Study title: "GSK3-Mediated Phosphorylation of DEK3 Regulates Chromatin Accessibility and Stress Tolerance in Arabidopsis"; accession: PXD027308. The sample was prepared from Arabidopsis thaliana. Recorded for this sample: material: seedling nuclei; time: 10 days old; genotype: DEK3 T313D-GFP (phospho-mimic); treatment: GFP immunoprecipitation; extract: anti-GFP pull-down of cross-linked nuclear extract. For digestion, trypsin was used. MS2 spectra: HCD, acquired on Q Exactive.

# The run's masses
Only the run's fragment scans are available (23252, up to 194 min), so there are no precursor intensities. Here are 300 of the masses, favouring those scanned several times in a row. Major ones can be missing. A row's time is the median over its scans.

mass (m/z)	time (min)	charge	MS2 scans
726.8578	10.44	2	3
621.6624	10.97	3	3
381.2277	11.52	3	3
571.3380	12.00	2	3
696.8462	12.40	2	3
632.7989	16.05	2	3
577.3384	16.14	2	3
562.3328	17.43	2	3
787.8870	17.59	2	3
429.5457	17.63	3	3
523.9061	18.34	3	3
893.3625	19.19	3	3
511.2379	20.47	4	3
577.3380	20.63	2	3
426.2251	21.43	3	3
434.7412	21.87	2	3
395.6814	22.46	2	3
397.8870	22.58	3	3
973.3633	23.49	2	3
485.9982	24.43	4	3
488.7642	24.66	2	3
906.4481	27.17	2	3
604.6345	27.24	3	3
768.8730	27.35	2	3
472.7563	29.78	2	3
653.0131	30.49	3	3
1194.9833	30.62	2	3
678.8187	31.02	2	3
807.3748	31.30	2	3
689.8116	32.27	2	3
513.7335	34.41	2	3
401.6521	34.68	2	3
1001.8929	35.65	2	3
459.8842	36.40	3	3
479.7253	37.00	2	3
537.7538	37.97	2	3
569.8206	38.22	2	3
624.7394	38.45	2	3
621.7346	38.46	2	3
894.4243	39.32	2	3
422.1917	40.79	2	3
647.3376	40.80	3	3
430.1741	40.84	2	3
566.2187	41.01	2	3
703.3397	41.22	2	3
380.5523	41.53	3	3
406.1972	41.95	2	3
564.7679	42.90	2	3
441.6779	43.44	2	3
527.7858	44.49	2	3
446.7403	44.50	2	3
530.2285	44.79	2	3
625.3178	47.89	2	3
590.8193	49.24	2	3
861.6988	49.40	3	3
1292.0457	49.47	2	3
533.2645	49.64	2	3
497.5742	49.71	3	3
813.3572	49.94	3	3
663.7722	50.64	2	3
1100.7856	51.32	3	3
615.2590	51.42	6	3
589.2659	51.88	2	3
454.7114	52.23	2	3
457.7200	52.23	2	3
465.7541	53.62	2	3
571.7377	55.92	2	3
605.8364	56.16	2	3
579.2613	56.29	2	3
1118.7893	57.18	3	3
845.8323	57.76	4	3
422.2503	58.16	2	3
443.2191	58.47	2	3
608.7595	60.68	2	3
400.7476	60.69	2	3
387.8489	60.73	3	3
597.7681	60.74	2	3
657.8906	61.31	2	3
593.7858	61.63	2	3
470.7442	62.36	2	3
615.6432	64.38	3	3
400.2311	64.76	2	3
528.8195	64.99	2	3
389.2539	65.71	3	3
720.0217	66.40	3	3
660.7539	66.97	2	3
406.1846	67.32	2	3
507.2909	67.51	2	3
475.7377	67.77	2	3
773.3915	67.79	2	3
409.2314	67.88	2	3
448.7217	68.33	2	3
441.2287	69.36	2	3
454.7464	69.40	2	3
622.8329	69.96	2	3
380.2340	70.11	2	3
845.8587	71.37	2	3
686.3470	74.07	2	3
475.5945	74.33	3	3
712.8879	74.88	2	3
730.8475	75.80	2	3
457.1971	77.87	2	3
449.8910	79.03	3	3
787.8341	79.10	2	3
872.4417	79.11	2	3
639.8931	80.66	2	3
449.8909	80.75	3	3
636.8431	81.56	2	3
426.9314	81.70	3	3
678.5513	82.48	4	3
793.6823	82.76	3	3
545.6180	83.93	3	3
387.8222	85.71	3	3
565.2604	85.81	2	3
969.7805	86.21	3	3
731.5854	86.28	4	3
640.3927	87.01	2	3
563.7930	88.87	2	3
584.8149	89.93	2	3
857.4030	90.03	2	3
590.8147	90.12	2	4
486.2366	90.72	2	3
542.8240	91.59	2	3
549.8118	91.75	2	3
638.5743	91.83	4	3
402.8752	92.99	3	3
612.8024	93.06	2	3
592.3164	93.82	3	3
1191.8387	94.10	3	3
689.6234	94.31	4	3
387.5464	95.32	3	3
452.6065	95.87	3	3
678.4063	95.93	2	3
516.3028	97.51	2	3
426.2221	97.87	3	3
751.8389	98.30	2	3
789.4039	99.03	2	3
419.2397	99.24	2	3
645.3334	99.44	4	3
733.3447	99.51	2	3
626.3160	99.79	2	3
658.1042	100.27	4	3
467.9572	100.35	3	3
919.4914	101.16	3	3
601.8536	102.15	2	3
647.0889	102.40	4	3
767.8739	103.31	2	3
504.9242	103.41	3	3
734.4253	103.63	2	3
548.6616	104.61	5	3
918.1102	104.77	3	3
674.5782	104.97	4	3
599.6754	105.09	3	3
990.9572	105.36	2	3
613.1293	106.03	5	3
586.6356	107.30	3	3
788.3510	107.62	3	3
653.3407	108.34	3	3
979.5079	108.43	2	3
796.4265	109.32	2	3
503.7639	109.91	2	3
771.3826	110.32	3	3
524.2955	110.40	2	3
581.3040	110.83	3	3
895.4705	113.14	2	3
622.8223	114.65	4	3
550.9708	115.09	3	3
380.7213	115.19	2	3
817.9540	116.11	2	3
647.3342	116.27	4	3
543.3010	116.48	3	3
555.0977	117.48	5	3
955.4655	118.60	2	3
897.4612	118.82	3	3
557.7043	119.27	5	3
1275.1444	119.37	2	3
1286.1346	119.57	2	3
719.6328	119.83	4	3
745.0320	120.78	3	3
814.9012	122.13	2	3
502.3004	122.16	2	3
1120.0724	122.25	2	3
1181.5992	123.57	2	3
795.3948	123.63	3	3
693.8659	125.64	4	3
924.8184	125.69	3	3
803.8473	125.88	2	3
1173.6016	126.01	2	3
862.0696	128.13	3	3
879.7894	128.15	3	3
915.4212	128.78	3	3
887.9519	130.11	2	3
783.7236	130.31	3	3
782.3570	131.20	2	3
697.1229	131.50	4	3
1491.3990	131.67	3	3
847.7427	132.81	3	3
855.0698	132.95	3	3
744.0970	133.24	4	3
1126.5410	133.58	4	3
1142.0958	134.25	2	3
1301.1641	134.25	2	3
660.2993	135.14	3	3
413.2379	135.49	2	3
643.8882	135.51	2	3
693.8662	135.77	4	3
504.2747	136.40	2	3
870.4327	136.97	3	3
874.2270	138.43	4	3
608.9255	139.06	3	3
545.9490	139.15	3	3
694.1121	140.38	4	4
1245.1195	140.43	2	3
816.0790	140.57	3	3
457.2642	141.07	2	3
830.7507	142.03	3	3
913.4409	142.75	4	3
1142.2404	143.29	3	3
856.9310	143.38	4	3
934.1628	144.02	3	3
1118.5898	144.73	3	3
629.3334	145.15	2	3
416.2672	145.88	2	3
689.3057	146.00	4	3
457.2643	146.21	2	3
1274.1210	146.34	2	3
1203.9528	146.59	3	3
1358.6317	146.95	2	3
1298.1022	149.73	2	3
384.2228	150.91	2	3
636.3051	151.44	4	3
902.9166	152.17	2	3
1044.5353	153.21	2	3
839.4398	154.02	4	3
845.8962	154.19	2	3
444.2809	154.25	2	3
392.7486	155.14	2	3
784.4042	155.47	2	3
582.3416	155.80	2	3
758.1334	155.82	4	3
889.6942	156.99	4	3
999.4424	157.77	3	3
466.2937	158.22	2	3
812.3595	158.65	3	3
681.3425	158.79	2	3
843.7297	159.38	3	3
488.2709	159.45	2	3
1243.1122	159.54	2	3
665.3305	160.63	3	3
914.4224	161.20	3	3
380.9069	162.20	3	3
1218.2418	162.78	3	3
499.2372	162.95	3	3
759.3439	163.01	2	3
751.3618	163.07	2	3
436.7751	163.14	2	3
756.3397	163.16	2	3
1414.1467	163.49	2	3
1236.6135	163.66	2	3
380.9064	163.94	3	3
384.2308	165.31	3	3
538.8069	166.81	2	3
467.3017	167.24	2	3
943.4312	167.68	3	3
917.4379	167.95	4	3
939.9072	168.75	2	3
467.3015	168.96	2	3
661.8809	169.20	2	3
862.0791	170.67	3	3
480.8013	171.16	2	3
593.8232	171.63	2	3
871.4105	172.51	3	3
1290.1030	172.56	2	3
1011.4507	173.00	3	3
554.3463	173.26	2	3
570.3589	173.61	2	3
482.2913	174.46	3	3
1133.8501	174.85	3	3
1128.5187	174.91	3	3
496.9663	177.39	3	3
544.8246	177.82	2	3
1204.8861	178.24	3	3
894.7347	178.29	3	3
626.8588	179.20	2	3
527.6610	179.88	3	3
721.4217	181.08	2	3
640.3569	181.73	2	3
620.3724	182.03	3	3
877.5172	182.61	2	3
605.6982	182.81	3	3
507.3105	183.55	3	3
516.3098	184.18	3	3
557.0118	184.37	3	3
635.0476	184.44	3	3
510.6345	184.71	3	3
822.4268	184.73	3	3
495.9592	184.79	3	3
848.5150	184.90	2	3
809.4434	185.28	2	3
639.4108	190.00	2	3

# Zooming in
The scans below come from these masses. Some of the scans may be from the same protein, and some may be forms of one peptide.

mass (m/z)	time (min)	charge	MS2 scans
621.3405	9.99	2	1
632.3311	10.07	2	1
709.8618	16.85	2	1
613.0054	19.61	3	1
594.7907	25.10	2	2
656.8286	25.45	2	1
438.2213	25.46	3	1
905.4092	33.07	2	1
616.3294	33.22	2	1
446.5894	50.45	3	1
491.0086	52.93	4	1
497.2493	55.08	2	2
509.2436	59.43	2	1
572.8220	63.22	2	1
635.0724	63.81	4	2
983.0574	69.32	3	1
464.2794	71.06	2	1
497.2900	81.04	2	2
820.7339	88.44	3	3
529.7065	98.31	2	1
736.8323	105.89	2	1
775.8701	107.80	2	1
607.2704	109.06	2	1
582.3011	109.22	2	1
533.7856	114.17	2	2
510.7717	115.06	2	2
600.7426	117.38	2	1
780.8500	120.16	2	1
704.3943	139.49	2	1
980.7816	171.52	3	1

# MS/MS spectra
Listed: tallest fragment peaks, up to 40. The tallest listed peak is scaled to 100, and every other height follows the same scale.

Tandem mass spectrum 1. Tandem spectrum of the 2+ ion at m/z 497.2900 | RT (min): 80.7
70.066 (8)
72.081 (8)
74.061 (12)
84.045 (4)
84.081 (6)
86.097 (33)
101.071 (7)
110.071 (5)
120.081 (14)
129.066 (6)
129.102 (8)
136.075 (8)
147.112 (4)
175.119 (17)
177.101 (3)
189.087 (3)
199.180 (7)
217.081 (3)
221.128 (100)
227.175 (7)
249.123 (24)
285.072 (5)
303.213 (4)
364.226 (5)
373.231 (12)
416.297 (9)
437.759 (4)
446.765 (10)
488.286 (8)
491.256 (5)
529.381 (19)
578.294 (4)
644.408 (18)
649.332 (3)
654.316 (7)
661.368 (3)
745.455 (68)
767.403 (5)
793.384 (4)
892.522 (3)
Fragment matches:
175.119  y1
303.213  y2
416.297  y3
529.381  y4
644.408  y5
745.455  y6
373.231  y6^2+
892.522  y7
446.765  y7^2+
249.123  b2
364.226  y6-H2O^2+
437.759  y7-H2O^2+
74.061  a1
221.128  a2
488.286  prec-H2O^2+
189.087  int TD-CO
199.180  int IL-CO
217.081  int TD
227.175  int IL
84.081  imm K-NH3
86.097  imm L/I
120.081  imm F
Peptide: TFTDILKR
Conf.: very high
Source protein: DEK domain-containing chromatin-associated protein 4 (DEK4, F4K4Y5)

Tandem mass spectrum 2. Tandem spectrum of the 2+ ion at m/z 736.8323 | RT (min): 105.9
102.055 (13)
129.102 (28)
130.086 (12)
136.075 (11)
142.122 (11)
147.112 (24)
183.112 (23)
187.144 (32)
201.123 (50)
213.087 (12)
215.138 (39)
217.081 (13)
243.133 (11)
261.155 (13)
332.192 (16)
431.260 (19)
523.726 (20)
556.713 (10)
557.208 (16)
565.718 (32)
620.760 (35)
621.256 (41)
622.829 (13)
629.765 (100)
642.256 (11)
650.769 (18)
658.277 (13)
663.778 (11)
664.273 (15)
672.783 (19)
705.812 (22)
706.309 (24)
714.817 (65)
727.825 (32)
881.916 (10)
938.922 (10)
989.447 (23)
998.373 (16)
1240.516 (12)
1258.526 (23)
Fragment matches:
147.112  y1
261.155  y2
332.192  y3
431.260  y4
523.726  y9^2+
1258.526  y11
629.765  y11^2+
215.138  b2
129.102  y1-H2O
130.086  y1-NH3
1240.516  y11-H2O
620.760  y11-H2O^2+
621.256  y11-NH3^2+
187.144  a2
727.825  prec-H2O^2+
213.087  int PD
136.075  imm Y
Peptide: LTPDYDALDVANK with a calcium ion in place of two protons (+37.947 Da) (unlocalised)
Conf.: high
Source protein: Large ribosomal subunit protein uL23y (RPL23AB, Q9M3C3) (or a close relative)

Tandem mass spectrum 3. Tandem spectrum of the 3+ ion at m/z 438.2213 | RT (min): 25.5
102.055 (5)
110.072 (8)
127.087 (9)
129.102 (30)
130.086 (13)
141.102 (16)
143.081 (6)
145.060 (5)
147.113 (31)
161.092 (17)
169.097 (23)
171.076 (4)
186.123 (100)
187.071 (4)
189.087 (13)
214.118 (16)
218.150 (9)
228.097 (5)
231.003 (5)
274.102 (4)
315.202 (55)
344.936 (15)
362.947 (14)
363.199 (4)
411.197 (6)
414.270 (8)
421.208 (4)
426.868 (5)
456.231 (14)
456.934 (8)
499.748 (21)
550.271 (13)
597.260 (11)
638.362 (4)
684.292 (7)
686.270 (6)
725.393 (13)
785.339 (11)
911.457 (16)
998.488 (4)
Fragment matches:
147.113  y1
218.150  y2
315.202  y3
414.270  y4
638.362  y6
725.393  y7
363.199  y7^2+
911.457  y9
456.231  y9^2+
998.488  y10
499.748  y10^2+
550.271  y11^2+
214.118  b2
129.102  y1-H2O
130.086  y1-NH3
186.123  a2
141.102  int PA-CO
145.060  int SG
161.092  int TS-CO
169.097  int PA
171.076  int TS-H2O
187.071  int GE
189.087  int TS
274.102  int SGE
411.197  int SSHV
102.055  imm E
110.072  imm H
Peptide: NVTSGESSHVPAK
Conf.: very high
Source protein: DEK domain-containing chromatin-associated protein 1 (DEK1, Q9SMM8)

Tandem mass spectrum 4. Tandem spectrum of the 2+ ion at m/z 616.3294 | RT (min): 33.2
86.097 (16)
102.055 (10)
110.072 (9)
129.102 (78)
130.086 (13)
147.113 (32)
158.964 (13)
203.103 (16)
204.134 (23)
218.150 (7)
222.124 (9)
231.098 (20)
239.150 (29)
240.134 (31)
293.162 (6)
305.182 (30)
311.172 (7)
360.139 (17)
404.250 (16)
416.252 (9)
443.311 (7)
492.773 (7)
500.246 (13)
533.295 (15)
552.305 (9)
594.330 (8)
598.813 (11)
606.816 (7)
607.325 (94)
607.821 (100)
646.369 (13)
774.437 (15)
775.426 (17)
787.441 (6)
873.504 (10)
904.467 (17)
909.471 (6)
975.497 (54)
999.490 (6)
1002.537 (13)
Fragment matches:
147.113  y1
204.134  y2
305.182  y3
404.250  y4
533.295  y5
646.369  y6
775.426  y7
904.467  y8
975.497  y9
552.305  y10^2+
129.102  y1-H2O
130.086  y1-NH3
239.150  b2-H2O
240.134  b2-NH3
311.172  b3-NH3
909.471  b8-H2O
607.325  prec-H2O^2+
607.821  prec-NH3^2+
86.097  imm L/I
102.055  imm E
Peptide: QKAEEIEVTGK
Conf.: very high
Source protein: PWWP domain-containing protein 3 (PDP3, Q9FNE4)

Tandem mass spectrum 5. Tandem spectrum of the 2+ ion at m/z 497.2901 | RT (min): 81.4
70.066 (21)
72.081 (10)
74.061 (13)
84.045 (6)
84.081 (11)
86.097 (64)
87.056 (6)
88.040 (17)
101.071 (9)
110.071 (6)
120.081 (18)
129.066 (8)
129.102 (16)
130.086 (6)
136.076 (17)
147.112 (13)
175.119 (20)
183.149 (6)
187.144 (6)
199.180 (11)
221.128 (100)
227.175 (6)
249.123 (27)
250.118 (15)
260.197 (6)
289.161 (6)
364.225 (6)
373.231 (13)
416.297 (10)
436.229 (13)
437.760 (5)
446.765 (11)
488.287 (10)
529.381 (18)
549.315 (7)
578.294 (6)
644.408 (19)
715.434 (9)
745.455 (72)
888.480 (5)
The same precursor as scan 1. Recurring here: that scan's b2, y1, y3, y4, y5, y6, y6^2+ and y7^2+.
Fragment matches:
175.119  y1
416.297  y3
529.381  y4
644.408  y5
745.455  y6
373.231  y6^2+
446.765  y7^2+
249.123  b2
364.225  y6-H2O^2+
437.760  y7-H2O^2+
74.061  a1
221.128  a2
488.287  prec-H2O^2+
199.180  int IL-CO
227.175  int IL
84.081  imm K-NH3
86.097  imm L/I
88.040  imm D
120.081  imm F
Peptide: TFTDILKR
Conf.: very high
Source protein: DEK domain-containing chromatin-associated protein 4 (DEK4, F4K4Y5)

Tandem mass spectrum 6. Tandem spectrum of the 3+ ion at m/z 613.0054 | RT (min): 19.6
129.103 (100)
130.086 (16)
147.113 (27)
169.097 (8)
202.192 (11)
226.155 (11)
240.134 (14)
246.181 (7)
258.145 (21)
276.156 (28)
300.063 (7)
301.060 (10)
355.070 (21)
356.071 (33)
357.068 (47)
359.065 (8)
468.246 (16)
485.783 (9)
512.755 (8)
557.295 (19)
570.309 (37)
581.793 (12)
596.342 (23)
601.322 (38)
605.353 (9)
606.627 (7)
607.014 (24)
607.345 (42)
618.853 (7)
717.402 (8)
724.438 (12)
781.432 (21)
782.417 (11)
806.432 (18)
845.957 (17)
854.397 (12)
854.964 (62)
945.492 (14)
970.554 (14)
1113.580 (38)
Fragment matches:
147.113  y1
276.156  y2
601.322  y5
945.492  y8
1113.580  y10
557.295  y10^2+
806.432  y14^2+
854.964  y15^2+
570.309  y15^3+
226.155  b2
596.342  b5
724.438  b6
618.853  b11^2+
781.432  b14^2+
845.957  b15^2+
129.103  y1-H2O
130.086  y1-NH3
258.145  y2-H2O
169.097  int PA
468.246  int PAEK[Acetyl]
Peptide: KPAEK[Acetyl]KPASEKPVEEK
Conf.: moderate
Not ruled out: KPAEKK[Acetyl]PASEKPVEEK, very low
Source protein: Histone H2B.11 (At5g59910, P40283), if the peptide is right

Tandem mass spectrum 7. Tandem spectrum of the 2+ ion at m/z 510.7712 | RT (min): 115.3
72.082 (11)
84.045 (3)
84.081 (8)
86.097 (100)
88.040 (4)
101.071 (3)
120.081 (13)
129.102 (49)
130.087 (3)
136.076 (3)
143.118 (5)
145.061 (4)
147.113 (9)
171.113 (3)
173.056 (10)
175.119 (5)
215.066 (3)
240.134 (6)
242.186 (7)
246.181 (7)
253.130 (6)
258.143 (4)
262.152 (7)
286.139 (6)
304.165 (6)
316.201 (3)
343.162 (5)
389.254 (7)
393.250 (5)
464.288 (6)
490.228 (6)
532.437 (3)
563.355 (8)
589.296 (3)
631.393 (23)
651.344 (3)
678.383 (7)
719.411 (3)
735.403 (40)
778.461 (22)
Fragment matches: none
Peptide: no peptide assigned

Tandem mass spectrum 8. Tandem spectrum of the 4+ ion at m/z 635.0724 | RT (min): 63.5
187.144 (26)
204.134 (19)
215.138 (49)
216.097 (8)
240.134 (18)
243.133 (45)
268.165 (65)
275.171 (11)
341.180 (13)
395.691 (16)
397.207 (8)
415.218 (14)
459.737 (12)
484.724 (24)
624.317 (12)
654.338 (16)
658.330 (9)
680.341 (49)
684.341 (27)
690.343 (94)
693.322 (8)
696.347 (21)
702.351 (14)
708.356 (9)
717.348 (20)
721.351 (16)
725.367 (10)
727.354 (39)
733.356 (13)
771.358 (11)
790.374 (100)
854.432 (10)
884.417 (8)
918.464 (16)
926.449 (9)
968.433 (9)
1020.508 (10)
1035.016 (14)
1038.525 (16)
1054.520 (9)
Fragment matches: none
Peptide: unknown

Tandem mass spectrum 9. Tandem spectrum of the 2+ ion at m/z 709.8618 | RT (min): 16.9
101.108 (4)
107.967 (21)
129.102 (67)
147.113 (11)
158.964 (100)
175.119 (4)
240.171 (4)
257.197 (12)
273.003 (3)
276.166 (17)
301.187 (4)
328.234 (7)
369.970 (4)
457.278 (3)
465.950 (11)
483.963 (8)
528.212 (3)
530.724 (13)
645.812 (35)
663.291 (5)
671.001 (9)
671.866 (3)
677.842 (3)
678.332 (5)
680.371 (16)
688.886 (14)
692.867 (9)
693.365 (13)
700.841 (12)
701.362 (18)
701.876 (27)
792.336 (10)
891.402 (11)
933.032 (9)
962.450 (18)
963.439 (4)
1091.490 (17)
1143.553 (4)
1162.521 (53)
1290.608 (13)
Fragment matches:
175.119  y1
276.166  y2
663.291  y5
792.336  y6
891.402  y7
962.450  y8
1091.490  y9
1162.521  y10
1290.608  y11
645.812  y11^2+
257.197  b2
328.234  b3
457.278  b4
1143.553  b10
240.171  b2-NH3
101.108  a1
Peptide: KKAEAVEEEETR
Conf.: very high
Source protein: PWWP domain-containing protein 3 (PDP3, Q9FNE4)

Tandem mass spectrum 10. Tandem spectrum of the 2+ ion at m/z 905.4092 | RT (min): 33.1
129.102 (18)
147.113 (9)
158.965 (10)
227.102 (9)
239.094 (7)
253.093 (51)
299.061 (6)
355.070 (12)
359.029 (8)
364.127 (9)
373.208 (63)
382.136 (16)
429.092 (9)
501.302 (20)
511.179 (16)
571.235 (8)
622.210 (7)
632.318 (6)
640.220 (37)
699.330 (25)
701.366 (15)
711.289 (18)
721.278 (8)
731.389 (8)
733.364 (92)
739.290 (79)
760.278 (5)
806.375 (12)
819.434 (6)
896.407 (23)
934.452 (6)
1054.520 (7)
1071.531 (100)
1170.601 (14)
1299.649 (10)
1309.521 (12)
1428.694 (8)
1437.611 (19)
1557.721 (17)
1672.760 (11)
Fragment matches:
147.113  y1
373.208  y3
501.302  y4
731.389  y6
1071.531  y9
1170.601  y10
1299.649  y11
1428.694  y12
1557.721  y13
1672.760  y14
253.093  b2
382.136  b3
511.179  b4
640.220  b5
739.290  b6
1309.521  b11
1437.611  b12
129.102  y1-H2O
364.127  b3-H2O
622.210  b5-H2O
721.278  b6-H2O
896.407  prec-H2O^2+
227.102  int PE
571.235  int PNETE
699.330  int PNETEK
Peptide: HDEEEVPNETEKPEK
Conf.: very high
Source protein: PWWP domain-containing protein 3 (PDP3, Q9FNE4)

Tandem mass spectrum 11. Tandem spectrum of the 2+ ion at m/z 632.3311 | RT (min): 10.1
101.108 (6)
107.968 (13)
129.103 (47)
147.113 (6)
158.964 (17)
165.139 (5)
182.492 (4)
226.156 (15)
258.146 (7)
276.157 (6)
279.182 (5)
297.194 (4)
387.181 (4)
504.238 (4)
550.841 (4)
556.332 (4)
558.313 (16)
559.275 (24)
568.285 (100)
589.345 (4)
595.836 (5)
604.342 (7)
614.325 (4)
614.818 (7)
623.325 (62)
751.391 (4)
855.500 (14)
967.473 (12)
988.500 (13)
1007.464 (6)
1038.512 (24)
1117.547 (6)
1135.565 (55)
Fragment matches:
147.113  y1
276.157  y2
751.391  y6
967.473  y8
1038.512  y9
1135.565  y10
568.285  y10^2+
226.156  b2
297.194  b3
988.500  b9
1117.547  b10
559.275  b10^2+
129.103  y1-H2O
258.146  y2-H2O
279.182  b3-H2O
101.108  a1
623.325  prec-H2O^2+
Peptide: KPASEKPVEEK and a sodium ion in place of a proton (+21.982 Da), position not fixed by the fragments
Conf.: high
Source protein: Histone H2B.11 (At5g59910, P40283)

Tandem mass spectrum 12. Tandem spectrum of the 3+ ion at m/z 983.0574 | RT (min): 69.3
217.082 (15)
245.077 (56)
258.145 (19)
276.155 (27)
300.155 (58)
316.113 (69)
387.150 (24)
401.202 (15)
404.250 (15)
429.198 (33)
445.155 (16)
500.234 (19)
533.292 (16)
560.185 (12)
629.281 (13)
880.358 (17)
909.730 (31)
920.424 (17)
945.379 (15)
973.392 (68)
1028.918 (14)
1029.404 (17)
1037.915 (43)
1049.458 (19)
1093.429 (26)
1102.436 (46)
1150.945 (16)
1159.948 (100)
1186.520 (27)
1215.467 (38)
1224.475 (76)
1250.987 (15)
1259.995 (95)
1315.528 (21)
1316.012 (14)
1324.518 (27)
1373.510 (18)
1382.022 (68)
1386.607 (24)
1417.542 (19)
Fragment matches:
276.155  y2
404.250  y3
533.292  y4
920.424  y7
1049.458  y8
1186.520  y9
1386.607  y11
880.358  y14^2+
973.392  y16^2+
1037.915  y17^2+
1102.436  y18^2+
1159.948  y19^2+
1224.475  y20^2+
1259.995  y21^2+
1324.518  y22^2+
1382.022  y23^2+
1417.542  y24^2+
300.155  b3
429.198  b4
500.234  b5
629.281  b6
258.145  y2-H2O
1028.918  y17-H2O^2+
1029.404  y17-NH3^2+
1093.429  y18-H2O^2+
1150.945  y19-H2O^2+
1215.467  y20-H2O^2+
1250.987  y21-H2O^2+
1373.510  y23-NH3^2+
401.202  a4
217.082  int DE-CO
245.077  int DE
316.113  int ADE
387.150  int ADEA
445.155  int DEAE
Peptide: LADEAEDEEGEEEDAEHEEEEEKEK
Conf.: very high
Source protein: DEK domain-containing chromatin-associated protein 4 (DEK4, F4K4Y5)

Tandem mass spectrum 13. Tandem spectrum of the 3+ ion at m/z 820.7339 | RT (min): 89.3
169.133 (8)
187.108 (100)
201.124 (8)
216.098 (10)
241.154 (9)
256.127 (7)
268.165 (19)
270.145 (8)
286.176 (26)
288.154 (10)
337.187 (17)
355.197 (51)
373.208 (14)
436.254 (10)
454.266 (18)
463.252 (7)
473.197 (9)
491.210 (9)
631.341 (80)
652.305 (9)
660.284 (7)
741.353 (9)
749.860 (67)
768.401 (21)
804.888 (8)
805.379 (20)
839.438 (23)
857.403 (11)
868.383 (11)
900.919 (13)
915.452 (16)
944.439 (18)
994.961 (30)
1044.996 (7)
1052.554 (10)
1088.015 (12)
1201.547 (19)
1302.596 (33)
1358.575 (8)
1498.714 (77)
Fragment matches:
463.252  y4
631.341  y6
768.401  y7
839.438  y8
1052.554  y10
1201.547  y11
1302.596  y12
1498.714  y14
749.860  y14^2+
857.403  y16^2+
900.919  y17^2+
944.439  y18^2+
994.961  y19^2+
1088.015  y21^2+
187.108  b2
286.176  b3
373.208  b4
741.353  y14-NH3^2+
804.888  y15-H2O^2+
805.379  y15-NH3^2+
268.165  b3-H2O
355.197  b4-H2O
454.266  b5-H2O
201.124  int VT
216.098  int SQ
270.145  int PAT
288.154  int SVT
660.284  int PVTC[+45.9877]NV
Peptide: SVVSVTSSSQPVTC[+45.9877]NVAHPATNTK
Conf.: high

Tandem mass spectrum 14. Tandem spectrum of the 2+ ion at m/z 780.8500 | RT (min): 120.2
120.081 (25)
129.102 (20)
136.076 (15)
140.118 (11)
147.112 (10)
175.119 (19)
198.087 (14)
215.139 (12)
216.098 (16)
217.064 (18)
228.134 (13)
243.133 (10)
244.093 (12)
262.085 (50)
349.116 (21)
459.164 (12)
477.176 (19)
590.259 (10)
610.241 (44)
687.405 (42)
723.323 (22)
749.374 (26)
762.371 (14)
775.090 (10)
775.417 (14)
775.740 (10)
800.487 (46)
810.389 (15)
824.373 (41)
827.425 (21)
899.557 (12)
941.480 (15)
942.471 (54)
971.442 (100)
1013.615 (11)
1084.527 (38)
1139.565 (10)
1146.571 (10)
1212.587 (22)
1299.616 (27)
Fragment matches:
175.119  y1
610.241  y5
723.323  y6
824.373  y7
971.442  y8
1084.527  y9
1212.587  y10
1299.616  y11
262.085  b2
349.116  b3
477.176  b4
590.259  b5
198.087  b2-CH4SO
459.164  b4-H2O
215.139  int TL
216.098  int SQ
120.081  imm F
Peptide: M[+15.9949]NSQIFTLGC[+45.9877]TQR
Conf.: high
Source protein: Protein HEAT INTOLERANT 4 (HIT4, A2RVJ8)

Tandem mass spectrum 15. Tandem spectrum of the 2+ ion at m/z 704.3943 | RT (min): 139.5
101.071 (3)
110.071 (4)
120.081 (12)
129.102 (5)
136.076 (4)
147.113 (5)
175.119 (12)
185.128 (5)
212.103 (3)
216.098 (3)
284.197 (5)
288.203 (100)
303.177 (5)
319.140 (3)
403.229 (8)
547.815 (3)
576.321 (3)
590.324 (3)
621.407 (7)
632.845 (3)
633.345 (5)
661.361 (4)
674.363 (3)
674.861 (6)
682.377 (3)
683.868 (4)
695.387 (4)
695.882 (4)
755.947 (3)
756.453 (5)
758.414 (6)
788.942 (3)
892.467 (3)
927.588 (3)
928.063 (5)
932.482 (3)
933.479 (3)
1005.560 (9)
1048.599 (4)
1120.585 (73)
Fragment matches:
175.119  y1
288.203  y2
403.229  y3
892.467  b7
1005.560  b8
1120.585  b9
695.387  prec-H2O^2+
695.882  prec-NH3^2+
185.128  int AL
110.071  imm H
Peptide: REELRHALDIR
Conf.: very low

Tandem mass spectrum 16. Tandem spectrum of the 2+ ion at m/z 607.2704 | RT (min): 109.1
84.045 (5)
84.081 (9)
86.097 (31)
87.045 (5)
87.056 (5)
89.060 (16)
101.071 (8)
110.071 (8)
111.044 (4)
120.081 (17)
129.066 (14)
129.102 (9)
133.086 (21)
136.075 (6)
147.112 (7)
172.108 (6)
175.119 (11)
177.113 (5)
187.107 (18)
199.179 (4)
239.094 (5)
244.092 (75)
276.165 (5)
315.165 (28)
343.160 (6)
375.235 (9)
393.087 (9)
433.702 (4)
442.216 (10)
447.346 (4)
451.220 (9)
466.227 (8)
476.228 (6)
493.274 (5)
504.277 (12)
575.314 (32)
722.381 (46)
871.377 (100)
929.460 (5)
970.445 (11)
Fragment matches:
175.119  y1
276.165  y2
375.235  y3
504.277  y4
575.314  y5
722.381  y6
871.377  y7
970.445  y8
129.066  b2
244.092  b3
343.160  b4
101.071  a2
315.165  a4
84.045  imm E-H2O
120.081  imm F
Peptide: AGDVC[+45.9877]FAEVTR
Conf.: high
Source protein: Serine/arginine-rich splicing factor SR34A (SR34A, A2RVS6)

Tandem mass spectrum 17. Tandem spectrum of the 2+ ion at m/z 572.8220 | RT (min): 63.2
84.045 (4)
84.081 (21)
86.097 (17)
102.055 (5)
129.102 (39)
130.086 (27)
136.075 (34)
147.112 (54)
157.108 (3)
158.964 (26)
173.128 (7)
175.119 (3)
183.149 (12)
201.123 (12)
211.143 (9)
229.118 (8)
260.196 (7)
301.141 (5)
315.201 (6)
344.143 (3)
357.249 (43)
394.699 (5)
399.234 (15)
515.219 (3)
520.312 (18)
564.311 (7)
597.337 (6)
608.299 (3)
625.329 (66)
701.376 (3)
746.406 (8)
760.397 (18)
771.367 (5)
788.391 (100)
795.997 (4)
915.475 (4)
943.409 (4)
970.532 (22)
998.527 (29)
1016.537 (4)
Fragment matches:
147.112  y1
260.196  y2
357.249  y3
520.312  y4
746.406  y6
399.234  b3
625.329  b5
788.391  b6
394.699  b6^2+
998.527  b8
129.102  y1-H2O
130.086  y1-NH3
608.299  b5-NH3
771.367  b6-NH3
597.337  a5
760.397  a6
970.532  a8
564.311  prec-NH3^2+
183.149  int PL-CO
211.143  int PL
84.045  imm E-H2O
84.081  imm K-NH3
86.097  imm L/I
102.055  imm E
136.075  imm Y
Peptide: RLEPEYPLK
Conf.: very high
Source protein: BAG family molecular chaperone regulator 7 (BAG7, Q9LVA0)

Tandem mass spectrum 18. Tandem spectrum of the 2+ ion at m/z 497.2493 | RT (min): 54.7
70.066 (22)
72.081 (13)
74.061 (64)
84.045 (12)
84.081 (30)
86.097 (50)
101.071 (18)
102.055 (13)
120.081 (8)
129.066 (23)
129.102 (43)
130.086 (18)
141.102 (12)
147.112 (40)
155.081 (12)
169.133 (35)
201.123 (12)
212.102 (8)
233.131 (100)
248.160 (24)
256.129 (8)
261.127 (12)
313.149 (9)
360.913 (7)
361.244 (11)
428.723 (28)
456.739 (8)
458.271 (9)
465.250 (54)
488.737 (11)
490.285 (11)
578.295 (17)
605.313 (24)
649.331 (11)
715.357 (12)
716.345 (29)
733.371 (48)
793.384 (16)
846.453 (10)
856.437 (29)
Fragment matches:
147.112  y1
248.160  y2
361.244  y3
490.285  y4
605.313  y5
733.371  y6
846.453  y7
261.127  b2
129.102  y1-H2O
130.086  y1-NH3
715.357  y6-H2O
716.345  y6-NH3
233.131  a2
465.250  prec-CH4SO^2+
488.737  prec-NH3^2+
74.061  imm T
84.045  imm E-H2O
84.081  imm K-NH3
86.097  imm L/I
101.071  imm Q
102.055  imm E
Peptide: M[Oxidation]IQDELTK
Conf.: very high
Source protein: DEK domain-containing chromatin-associated protein 4 (DEK4, F4K4Y5)

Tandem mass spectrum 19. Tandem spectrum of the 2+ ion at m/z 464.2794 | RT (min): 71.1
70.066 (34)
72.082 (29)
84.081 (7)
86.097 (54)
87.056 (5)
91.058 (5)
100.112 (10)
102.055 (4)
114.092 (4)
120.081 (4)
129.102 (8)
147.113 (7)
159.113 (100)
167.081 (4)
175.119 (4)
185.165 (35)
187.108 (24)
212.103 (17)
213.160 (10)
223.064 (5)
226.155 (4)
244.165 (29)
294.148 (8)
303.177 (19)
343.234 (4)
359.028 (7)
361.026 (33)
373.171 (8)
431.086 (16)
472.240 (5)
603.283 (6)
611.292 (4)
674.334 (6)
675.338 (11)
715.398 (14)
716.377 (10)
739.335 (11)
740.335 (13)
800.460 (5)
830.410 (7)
Fragment matches:
147.113  y1
244.165  y2
343.234  y3
715.398  y7
213.160  b2
129.102  y1-H2O
226.155  y2-H2O
185.165  a2
373.171  int VASD
70.066  imm P
72.082  imm V
84.081  imm K-NH3
86.097  imm L/I
Peptide: LVASDVVPK
Conf.: high
Source protein: Sister-chromatid cohesion protein 3 (SCC3, O82265)

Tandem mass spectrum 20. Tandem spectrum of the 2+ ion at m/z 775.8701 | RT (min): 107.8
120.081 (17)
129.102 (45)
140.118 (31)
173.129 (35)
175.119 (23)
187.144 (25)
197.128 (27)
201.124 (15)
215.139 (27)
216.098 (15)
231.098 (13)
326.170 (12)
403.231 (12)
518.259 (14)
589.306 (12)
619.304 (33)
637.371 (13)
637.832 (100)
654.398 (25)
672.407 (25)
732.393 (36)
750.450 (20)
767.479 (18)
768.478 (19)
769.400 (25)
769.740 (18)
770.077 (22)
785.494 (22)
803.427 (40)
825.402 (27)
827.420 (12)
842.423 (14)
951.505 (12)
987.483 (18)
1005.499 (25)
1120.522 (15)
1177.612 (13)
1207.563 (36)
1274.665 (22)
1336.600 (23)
Fragment matches:
175.119  y1
951.505  y8
1177.612  y10
589.306  y10^2+
1274.665  y11
637.832  y11^2+
Peptide: EM[Oxidation]PPEYAAVMIQR
Conf.: high
Source protein: BAG family molecular chaperone regulator 7 (BAG7, Q9LVA0)

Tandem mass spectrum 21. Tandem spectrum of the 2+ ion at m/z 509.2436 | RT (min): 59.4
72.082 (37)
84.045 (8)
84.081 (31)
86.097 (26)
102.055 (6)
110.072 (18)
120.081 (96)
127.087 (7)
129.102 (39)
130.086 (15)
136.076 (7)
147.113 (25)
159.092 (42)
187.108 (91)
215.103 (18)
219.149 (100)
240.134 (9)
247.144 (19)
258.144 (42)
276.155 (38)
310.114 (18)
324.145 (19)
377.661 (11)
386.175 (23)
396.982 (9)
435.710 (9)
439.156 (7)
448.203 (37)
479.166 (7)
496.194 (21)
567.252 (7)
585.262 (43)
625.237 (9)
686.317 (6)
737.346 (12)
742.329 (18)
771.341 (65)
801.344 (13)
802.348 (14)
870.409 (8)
Fragment matches:
147.113  y1
276.155  y2
448.203  y4
742.329  b7
129.102  y1-H2O
130.086  y1-NH3
258.144  y2-H2O
84.045  imm E-H2O
84.081  imm K-NH3
102.055  imm E
Peptide: KSPEQGDEK
Conf.: moderate
Source protein: Formin-like protein 8 (FH8, O04532), if the peptide is right

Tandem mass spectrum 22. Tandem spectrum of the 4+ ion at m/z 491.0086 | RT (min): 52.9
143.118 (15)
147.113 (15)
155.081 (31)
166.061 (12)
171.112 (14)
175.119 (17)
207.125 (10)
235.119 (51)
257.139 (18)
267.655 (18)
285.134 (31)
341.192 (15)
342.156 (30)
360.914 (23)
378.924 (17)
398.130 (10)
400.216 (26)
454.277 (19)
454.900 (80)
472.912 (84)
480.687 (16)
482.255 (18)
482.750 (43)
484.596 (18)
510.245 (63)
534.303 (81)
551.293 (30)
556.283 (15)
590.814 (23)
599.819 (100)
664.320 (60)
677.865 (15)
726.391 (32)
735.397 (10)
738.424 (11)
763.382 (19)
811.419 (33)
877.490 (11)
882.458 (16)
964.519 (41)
Fragment matches:
175.119  y1
534.303  y4
267.655  y4^2+
877.490  y7
964.519  y8
551.293  y9^2+
599.819  y10^2+
400.216  y10^3+
677.865  y12^2+
726.391  y13^2+
484.596  y13^3+
285.134  b2
342.156  b3
510.245  b5
664.320  b7
763.382  b8
590.814  y10-H2O^2+
257.139  a2
735.397  a8
155.081  int GP
207.125  int PH-CO
235.119  int PH
Peptide: HFGPAPGVPHSNTKPYVR
Conf.: very high
Source protein: Large ribosomal subunit protein eL18x (RPL18C, Q940B0)

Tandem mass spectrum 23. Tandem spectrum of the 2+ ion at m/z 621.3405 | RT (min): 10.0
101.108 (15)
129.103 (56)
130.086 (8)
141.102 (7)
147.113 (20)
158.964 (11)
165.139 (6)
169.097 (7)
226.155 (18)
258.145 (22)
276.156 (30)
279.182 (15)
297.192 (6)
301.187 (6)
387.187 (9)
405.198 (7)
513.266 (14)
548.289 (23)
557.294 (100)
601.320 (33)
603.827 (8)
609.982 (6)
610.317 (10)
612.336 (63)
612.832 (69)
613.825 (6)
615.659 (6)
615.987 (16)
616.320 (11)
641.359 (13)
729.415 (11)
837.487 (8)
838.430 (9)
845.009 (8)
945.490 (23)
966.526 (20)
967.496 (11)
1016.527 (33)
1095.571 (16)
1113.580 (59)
Compared with scan 11, the neutral mass is about 21.98 Da lighter. The peaks in common include that scan's b2, b3, y1 and y2. Moved by the same mass, divided by the ion's charge: scan 11's b9 to 966.526, b10 to 1095.571, b10^2+ to 548.289, y6 to 729.415, y8 to 945.490.
Fragment matches:
147.113  y1
276.156  y2
405.198  y3
601.320  y5
729.415  y6
945.490  y8
1016.527  y9
1113.580  y10
557.294  y10^2+
226.155  b2
297.192  b3
513.266  b5
641.359  b6
837.487  b8
966.526  b9
1095.571  b10
548.289  b10^2+
129.103  y1-H2O
130.086  y1-NH3
258.145  y2-H2O
387.187  y3-H2O
279.182  b3-H2O
101.108  a1
612.336  prec-H2O^2+
612.832  prec-NH3^2+
141.102  int PA-CO
169.097  int PA
610.317  int PASEKP
Peptide: KPASEKPVEEK
Conf.: very high
Source protein: Histone H2B.11 (At5g59910, P40283)

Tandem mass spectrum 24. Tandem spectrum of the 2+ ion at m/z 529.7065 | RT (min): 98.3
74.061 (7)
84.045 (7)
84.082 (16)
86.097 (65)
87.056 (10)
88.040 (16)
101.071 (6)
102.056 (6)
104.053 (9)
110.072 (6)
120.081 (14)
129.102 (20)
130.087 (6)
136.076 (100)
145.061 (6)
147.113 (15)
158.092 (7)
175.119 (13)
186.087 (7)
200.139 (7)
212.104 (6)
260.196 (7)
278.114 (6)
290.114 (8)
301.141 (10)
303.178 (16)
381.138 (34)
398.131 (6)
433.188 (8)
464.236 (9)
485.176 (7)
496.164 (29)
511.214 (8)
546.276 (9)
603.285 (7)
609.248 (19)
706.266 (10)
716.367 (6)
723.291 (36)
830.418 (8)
Fragment matches:
175.119  y1
381.138  y3
496.164  y4
609.248  y5
723.291  y6
158.092  y1-NH3
706.266  y6-NH3
88.040  a1
145.061  a2
278.114  int YN
86.097  imm L/I
87.056  imm N
136.076  imm Y
Peptide: DGYNLDGC[+45.9877]R
Conf.: high
Source protein: Serine/arginine-rich splicing factor SR34A (SR34A, A2RVS6)

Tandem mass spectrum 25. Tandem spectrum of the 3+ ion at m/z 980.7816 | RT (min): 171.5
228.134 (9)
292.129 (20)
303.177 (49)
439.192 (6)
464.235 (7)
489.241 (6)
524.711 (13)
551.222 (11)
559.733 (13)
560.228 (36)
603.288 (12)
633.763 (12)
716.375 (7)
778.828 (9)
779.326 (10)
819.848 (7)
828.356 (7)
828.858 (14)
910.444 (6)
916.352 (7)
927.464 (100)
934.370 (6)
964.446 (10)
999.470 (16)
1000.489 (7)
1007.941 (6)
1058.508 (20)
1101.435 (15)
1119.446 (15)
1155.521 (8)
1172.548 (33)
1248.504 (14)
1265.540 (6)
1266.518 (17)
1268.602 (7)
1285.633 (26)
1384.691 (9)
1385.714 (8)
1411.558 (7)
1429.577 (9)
Fragment matches: none
Peptide: unknown

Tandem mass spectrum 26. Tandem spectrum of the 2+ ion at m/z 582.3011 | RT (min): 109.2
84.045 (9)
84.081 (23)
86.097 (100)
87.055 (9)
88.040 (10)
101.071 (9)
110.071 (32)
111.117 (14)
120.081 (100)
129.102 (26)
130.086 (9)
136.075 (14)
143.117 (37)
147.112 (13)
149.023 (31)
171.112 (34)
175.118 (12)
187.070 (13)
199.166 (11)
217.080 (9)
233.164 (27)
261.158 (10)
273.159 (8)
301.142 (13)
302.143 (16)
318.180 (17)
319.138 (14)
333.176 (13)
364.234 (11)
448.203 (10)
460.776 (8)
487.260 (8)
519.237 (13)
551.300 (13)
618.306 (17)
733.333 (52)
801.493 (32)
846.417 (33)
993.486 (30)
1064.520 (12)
Fragment matches:
147.112  y1
333.176  y3
448.203  y4
519.237  y5
618.306  y6
733.333  y7
846.417  y8
993.486  y9
1064.520  y10
171.112  b2
318.180  b3
129.102  y1-H2O
130.086  y1-NH3
301.142  y6-NH3^2+
143.117  a2
187.070  int AD
233.164  int FL-CO
261.158  int FL
84.045  imm E-H2O
84.081  imm K-NH3
86.097  imm L/I
88.040  imm D
120.081  imm F
Peptide: VAFLDVADGEK
Conf.: very high
Source protein: PWWP domain-containing protein 3 (PDP3, Q9FNE4)

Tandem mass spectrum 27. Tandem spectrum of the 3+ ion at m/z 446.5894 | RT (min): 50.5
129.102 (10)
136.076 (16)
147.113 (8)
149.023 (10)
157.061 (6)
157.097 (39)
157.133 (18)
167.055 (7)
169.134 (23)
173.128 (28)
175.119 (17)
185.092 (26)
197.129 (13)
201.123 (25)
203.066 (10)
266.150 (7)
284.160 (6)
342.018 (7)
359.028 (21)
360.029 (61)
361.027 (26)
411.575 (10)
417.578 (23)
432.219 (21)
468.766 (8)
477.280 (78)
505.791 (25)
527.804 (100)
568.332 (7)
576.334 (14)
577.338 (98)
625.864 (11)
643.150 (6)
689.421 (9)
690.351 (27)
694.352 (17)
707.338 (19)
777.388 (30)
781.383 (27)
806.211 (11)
Fragment matches:
175.119  y1
477.280  y8^2+
527.804  y9^2+
577.338  y10^2+
625.864  y11^2+
417.578  y11^3+
185.092  b2
284.160  b3
468.766  y8-NH3^2+
568.332  y10-H2O^2+
266.150  b3-H2O
157.097  a2
169.134  int PV-CO
173.128  int VT-CO
197.129  int PV
201.123  int VT
Peptide: SPVTPVSERPIR
Conf.: high
Source protein: DEK domain-containing chromatin-associated protein 1 (DEK1, Q9SMM8)

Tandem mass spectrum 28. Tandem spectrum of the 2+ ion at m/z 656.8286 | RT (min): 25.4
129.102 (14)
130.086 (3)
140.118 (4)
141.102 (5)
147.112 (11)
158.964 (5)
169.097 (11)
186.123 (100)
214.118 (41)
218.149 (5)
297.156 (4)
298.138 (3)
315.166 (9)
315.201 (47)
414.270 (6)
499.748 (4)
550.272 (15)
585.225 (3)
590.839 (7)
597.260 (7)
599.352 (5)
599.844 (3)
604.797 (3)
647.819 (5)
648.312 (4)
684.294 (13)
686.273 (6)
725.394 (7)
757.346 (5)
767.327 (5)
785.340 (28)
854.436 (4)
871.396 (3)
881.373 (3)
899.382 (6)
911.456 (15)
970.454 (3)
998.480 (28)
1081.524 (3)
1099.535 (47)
The same neutral mass as scan 3, in a different charge state and at about the same time. Recurring here: that scan's y2, y3, y4, y7, y9, y10, y10^2+ and y11^2+.
Fragment matches:
147.112  y1
218.149  y2
315.201  y3
414.270  y4
725.394  y7
854.436  y8
911.456  y9
998.480  y10
499.748  y10^2+
1099.535  y11
550.272  y11^2+
214.118  b2
315.166  b3
899.382  b9
129.102  y1-H2O
130.086  y1-NH3
1081.524  y11-H2O
297.156  b3-H2O
298.138  b3-NH3
881.373  b9-H2O
186.123  a2
647.819  prec-H2O^2+
648.312  prec-NH3^2+
141.102  int PA-CO
169.097  int PA
Peptide: NVTSGESSHVPAK
Conf.: very high
Source protein: DEK domain-containing chromatin-associated protein 1 (DEK1, Q9SMM8)

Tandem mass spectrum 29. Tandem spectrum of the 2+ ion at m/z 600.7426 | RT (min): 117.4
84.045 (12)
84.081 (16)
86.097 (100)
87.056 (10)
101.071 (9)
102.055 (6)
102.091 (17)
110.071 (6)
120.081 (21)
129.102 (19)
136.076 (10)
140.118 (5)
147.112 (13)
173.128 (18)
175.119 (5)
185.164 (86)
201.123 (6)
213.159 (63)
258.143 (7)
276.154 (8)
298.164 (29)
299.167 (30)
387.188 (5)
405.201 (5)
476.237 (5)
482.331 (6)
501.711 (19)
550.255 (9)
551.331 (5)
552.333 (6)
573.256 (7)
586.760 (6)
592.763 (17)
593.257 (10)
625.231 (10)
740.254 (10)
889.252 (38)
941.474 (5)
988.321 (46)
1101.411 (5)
Fragment matches:
147.112  y1
276.154  y2
405.201  y3
476.237  y4
625.231  y5
740.254  y6
889.252  y7
988.321  y8
1101.411  y9
213.159  b2
129.102  y1-H2O
258.143  y2-H2O
387.188  y3-H2O
185.164  a2
84.045  imm E-H2O
84.081  imm K-NH3
86.097  imm L/I
102.055  imm E
Peptide: VLVC[+45.9877]DC[+45.9877]AEEK
Conf.: high
Source protein: PWWP domain-containing protein 3 (PDP3, Q9FNE4)

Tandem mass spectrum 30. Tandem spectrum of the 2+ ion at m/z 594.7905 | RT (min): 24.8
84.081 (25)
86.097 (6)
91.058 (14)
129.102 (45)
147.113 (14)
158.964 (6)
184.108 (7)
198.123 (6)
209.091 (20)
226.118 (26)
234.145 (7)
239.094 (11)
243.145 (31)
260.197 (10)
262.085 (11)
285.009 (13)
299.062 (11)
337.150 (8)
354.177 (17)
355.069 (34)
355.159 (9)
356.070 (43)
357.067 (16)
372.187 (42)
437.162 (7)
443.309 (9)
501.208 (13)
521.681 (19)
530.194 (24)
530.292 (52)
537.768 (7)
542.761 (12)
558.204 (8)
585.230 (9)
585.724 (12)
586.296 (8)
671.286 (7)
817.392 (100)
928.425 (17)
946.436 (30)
Fragment matches:
147.113  y1
260.197  y2
817.392  y7
946.436  y8
537.768  y9^2+
243.145  b2
372.187  b3
129.102  y1-H2O
928.425  y8-H2O
226.118  b2-NH3
354.177  b3-H2O
355.159  b3-NH3
558.204  int PSDEE
671.286  int PSDEEL
84.081  imm K-NH3
86.097  imm L/I
Peptide: NKEPSDEELK
Conf.: very high
Source protein: DEK domain-containing chromatin-associated protein 4 (DEK4, F4K4Y5)

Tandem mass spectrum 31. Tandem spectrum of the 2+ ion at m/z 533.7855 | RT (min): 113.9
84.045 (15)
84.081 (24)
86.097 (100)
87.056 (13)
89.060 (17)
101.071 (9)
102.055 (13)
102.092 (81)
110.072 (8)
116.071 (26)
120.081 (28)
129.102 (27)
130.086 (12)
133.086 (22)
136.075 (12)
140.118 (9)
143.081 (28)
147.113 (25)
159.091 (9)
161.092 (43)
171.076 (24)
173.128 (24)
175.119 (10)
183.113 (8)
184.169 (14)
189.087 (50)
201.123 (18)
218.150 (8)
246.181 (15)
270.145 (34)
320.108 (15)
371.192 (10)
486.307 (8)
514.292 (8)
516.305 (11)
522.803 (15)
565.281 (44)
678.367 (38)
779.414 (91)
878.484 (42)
Fragment matches:
147.113  y1
246.181  y2
565.281  y5
678.367  y6
779.414  y7
878.484  y8
189.087  b2
129.102  y1-H2O
130.086  y1-NH3
171.076  b2-H2O
270.145  b3-H2O
371.192  b4-H2O
161.092  a2
173.128  int TV-CO
183.113  int TV-H2O
201.123  int TV
320.108  int LGC[+45.9877]
84.081  imm K-NH3
86.097  imm L/I
Peptide: STVTLGC[+45.9877]LVK
Conf.: high

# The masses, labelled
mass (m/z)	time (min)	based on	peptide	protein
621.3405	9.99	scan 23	KPASEKPVEEK	At5g59910
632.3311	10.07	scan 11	KPASEKPVEEK + a sodium ion in place of a proton (+21.982 Da) (site open)	At5g59910
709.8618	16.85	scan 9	KKAEAVEEEETR	PDP3
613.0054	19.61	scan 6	KPAEK[Acetyl]KPASEKPVEEK (uncertain)	At5g59910, if the peptide is right
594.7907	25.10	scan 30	NKEPSDEELK	DEK4
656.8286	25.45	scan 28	NVTSGESSHVPAK	DEK1
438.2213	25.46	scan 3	NVTSGESSHVPAK	DEK1
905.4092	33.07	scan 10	HDEEEVPNETEKPEK	PDP3
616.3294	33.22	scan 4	QKAEEIEVTGK	PDP3
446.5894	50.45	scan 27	SPVTPVSERPIR	DEK1
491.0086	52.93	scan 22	HFGPAPGVPHSNTKPYVR	RPL18C
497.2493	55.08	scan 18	M[Oxidation]IQDELTK	DEK4
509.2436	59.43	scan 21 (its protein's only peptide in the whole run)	KSPEQGDEK (uncertain)	FH8, if the peptide is right (rests on one peptide)
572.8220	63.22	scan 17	RLEPEYPLK	BAG7
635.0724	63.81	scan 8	unknown	-
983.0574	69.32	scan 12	LADEAEDEEGEEEDAEHEEEEEKEK	DEK4
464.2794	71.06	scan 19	LVASDVVPK	SCC3
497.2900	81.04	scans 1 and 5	TFTDILKR	DEK4
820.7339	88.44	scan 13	SVVSVTSSSQPVTC[+45.9877]NVAHPATNTK	-
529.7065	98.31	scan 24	DGYNLDGC[+45.9877]R	SR34A
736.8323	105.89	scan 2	LTPDYDALDVANK plus a calcium ion in place of two protons (+37.947 Da), site not determined	RPL23AB (or a close relative)
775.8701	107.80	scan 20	EM[Oxidation]PPEYAAVMIQR	BAG7
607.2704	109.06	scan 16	AGDVC[+45.9877]FAEVTR	SR34A
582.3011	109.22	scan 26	VAFLDVADGEK	PDP3
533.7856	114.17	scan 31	STVTLGC[+45.9877]LVK	-
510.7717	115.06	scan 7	unknown	-
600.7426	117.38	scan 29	VLVC[+45.9877]DC[+45.9877]AEEK	PDP3
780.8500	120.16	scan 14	M[+15.9949]NSQIFTLGC[+45.9877]TQR	HIT4
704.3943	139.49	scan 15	REELRHALDIR (only a guess)	-
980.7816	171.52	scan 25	unknown	-

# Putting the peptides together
- Scans 1, 5, 12, 18 and 30: 4 peptides of DEK domain-containing chromatin-associated protein 4 (DEK4, F4K4Y5). These scans cover residues 683-692, 708-715 and 734-766 of its 778 residues.
- Scans 3, 27 and 28: 2 peptides of DEK domain-containing chromatin-associated protein 1 (DEK1, Q9SMM8). These scans cover residues 52-63 and 224-236 of its 462 residues.
- Scans 4, 9, 10, 26 and 29: 5 peptides of PWWP domain-containing protein 3 (PDP3, Q9FNE4). These scans cover residues 219-228, 707-717, 799-810, 828-842 and 908-918 of its 1008 residues.
- Scans 16 and 24: 2 peptides of Serine/arginine-rich splicing factor SR34A (SR34A, A2RVS6). These scans cover residues 66-74 and 145-155 of its 300 residues.
- Scans 17 and 20: 2 peptides of BAG family molecular chaperone regulator 7 (BAG7, Q9LVA0). These scans cover residues 82-90 and 300-312 of its 446 residues.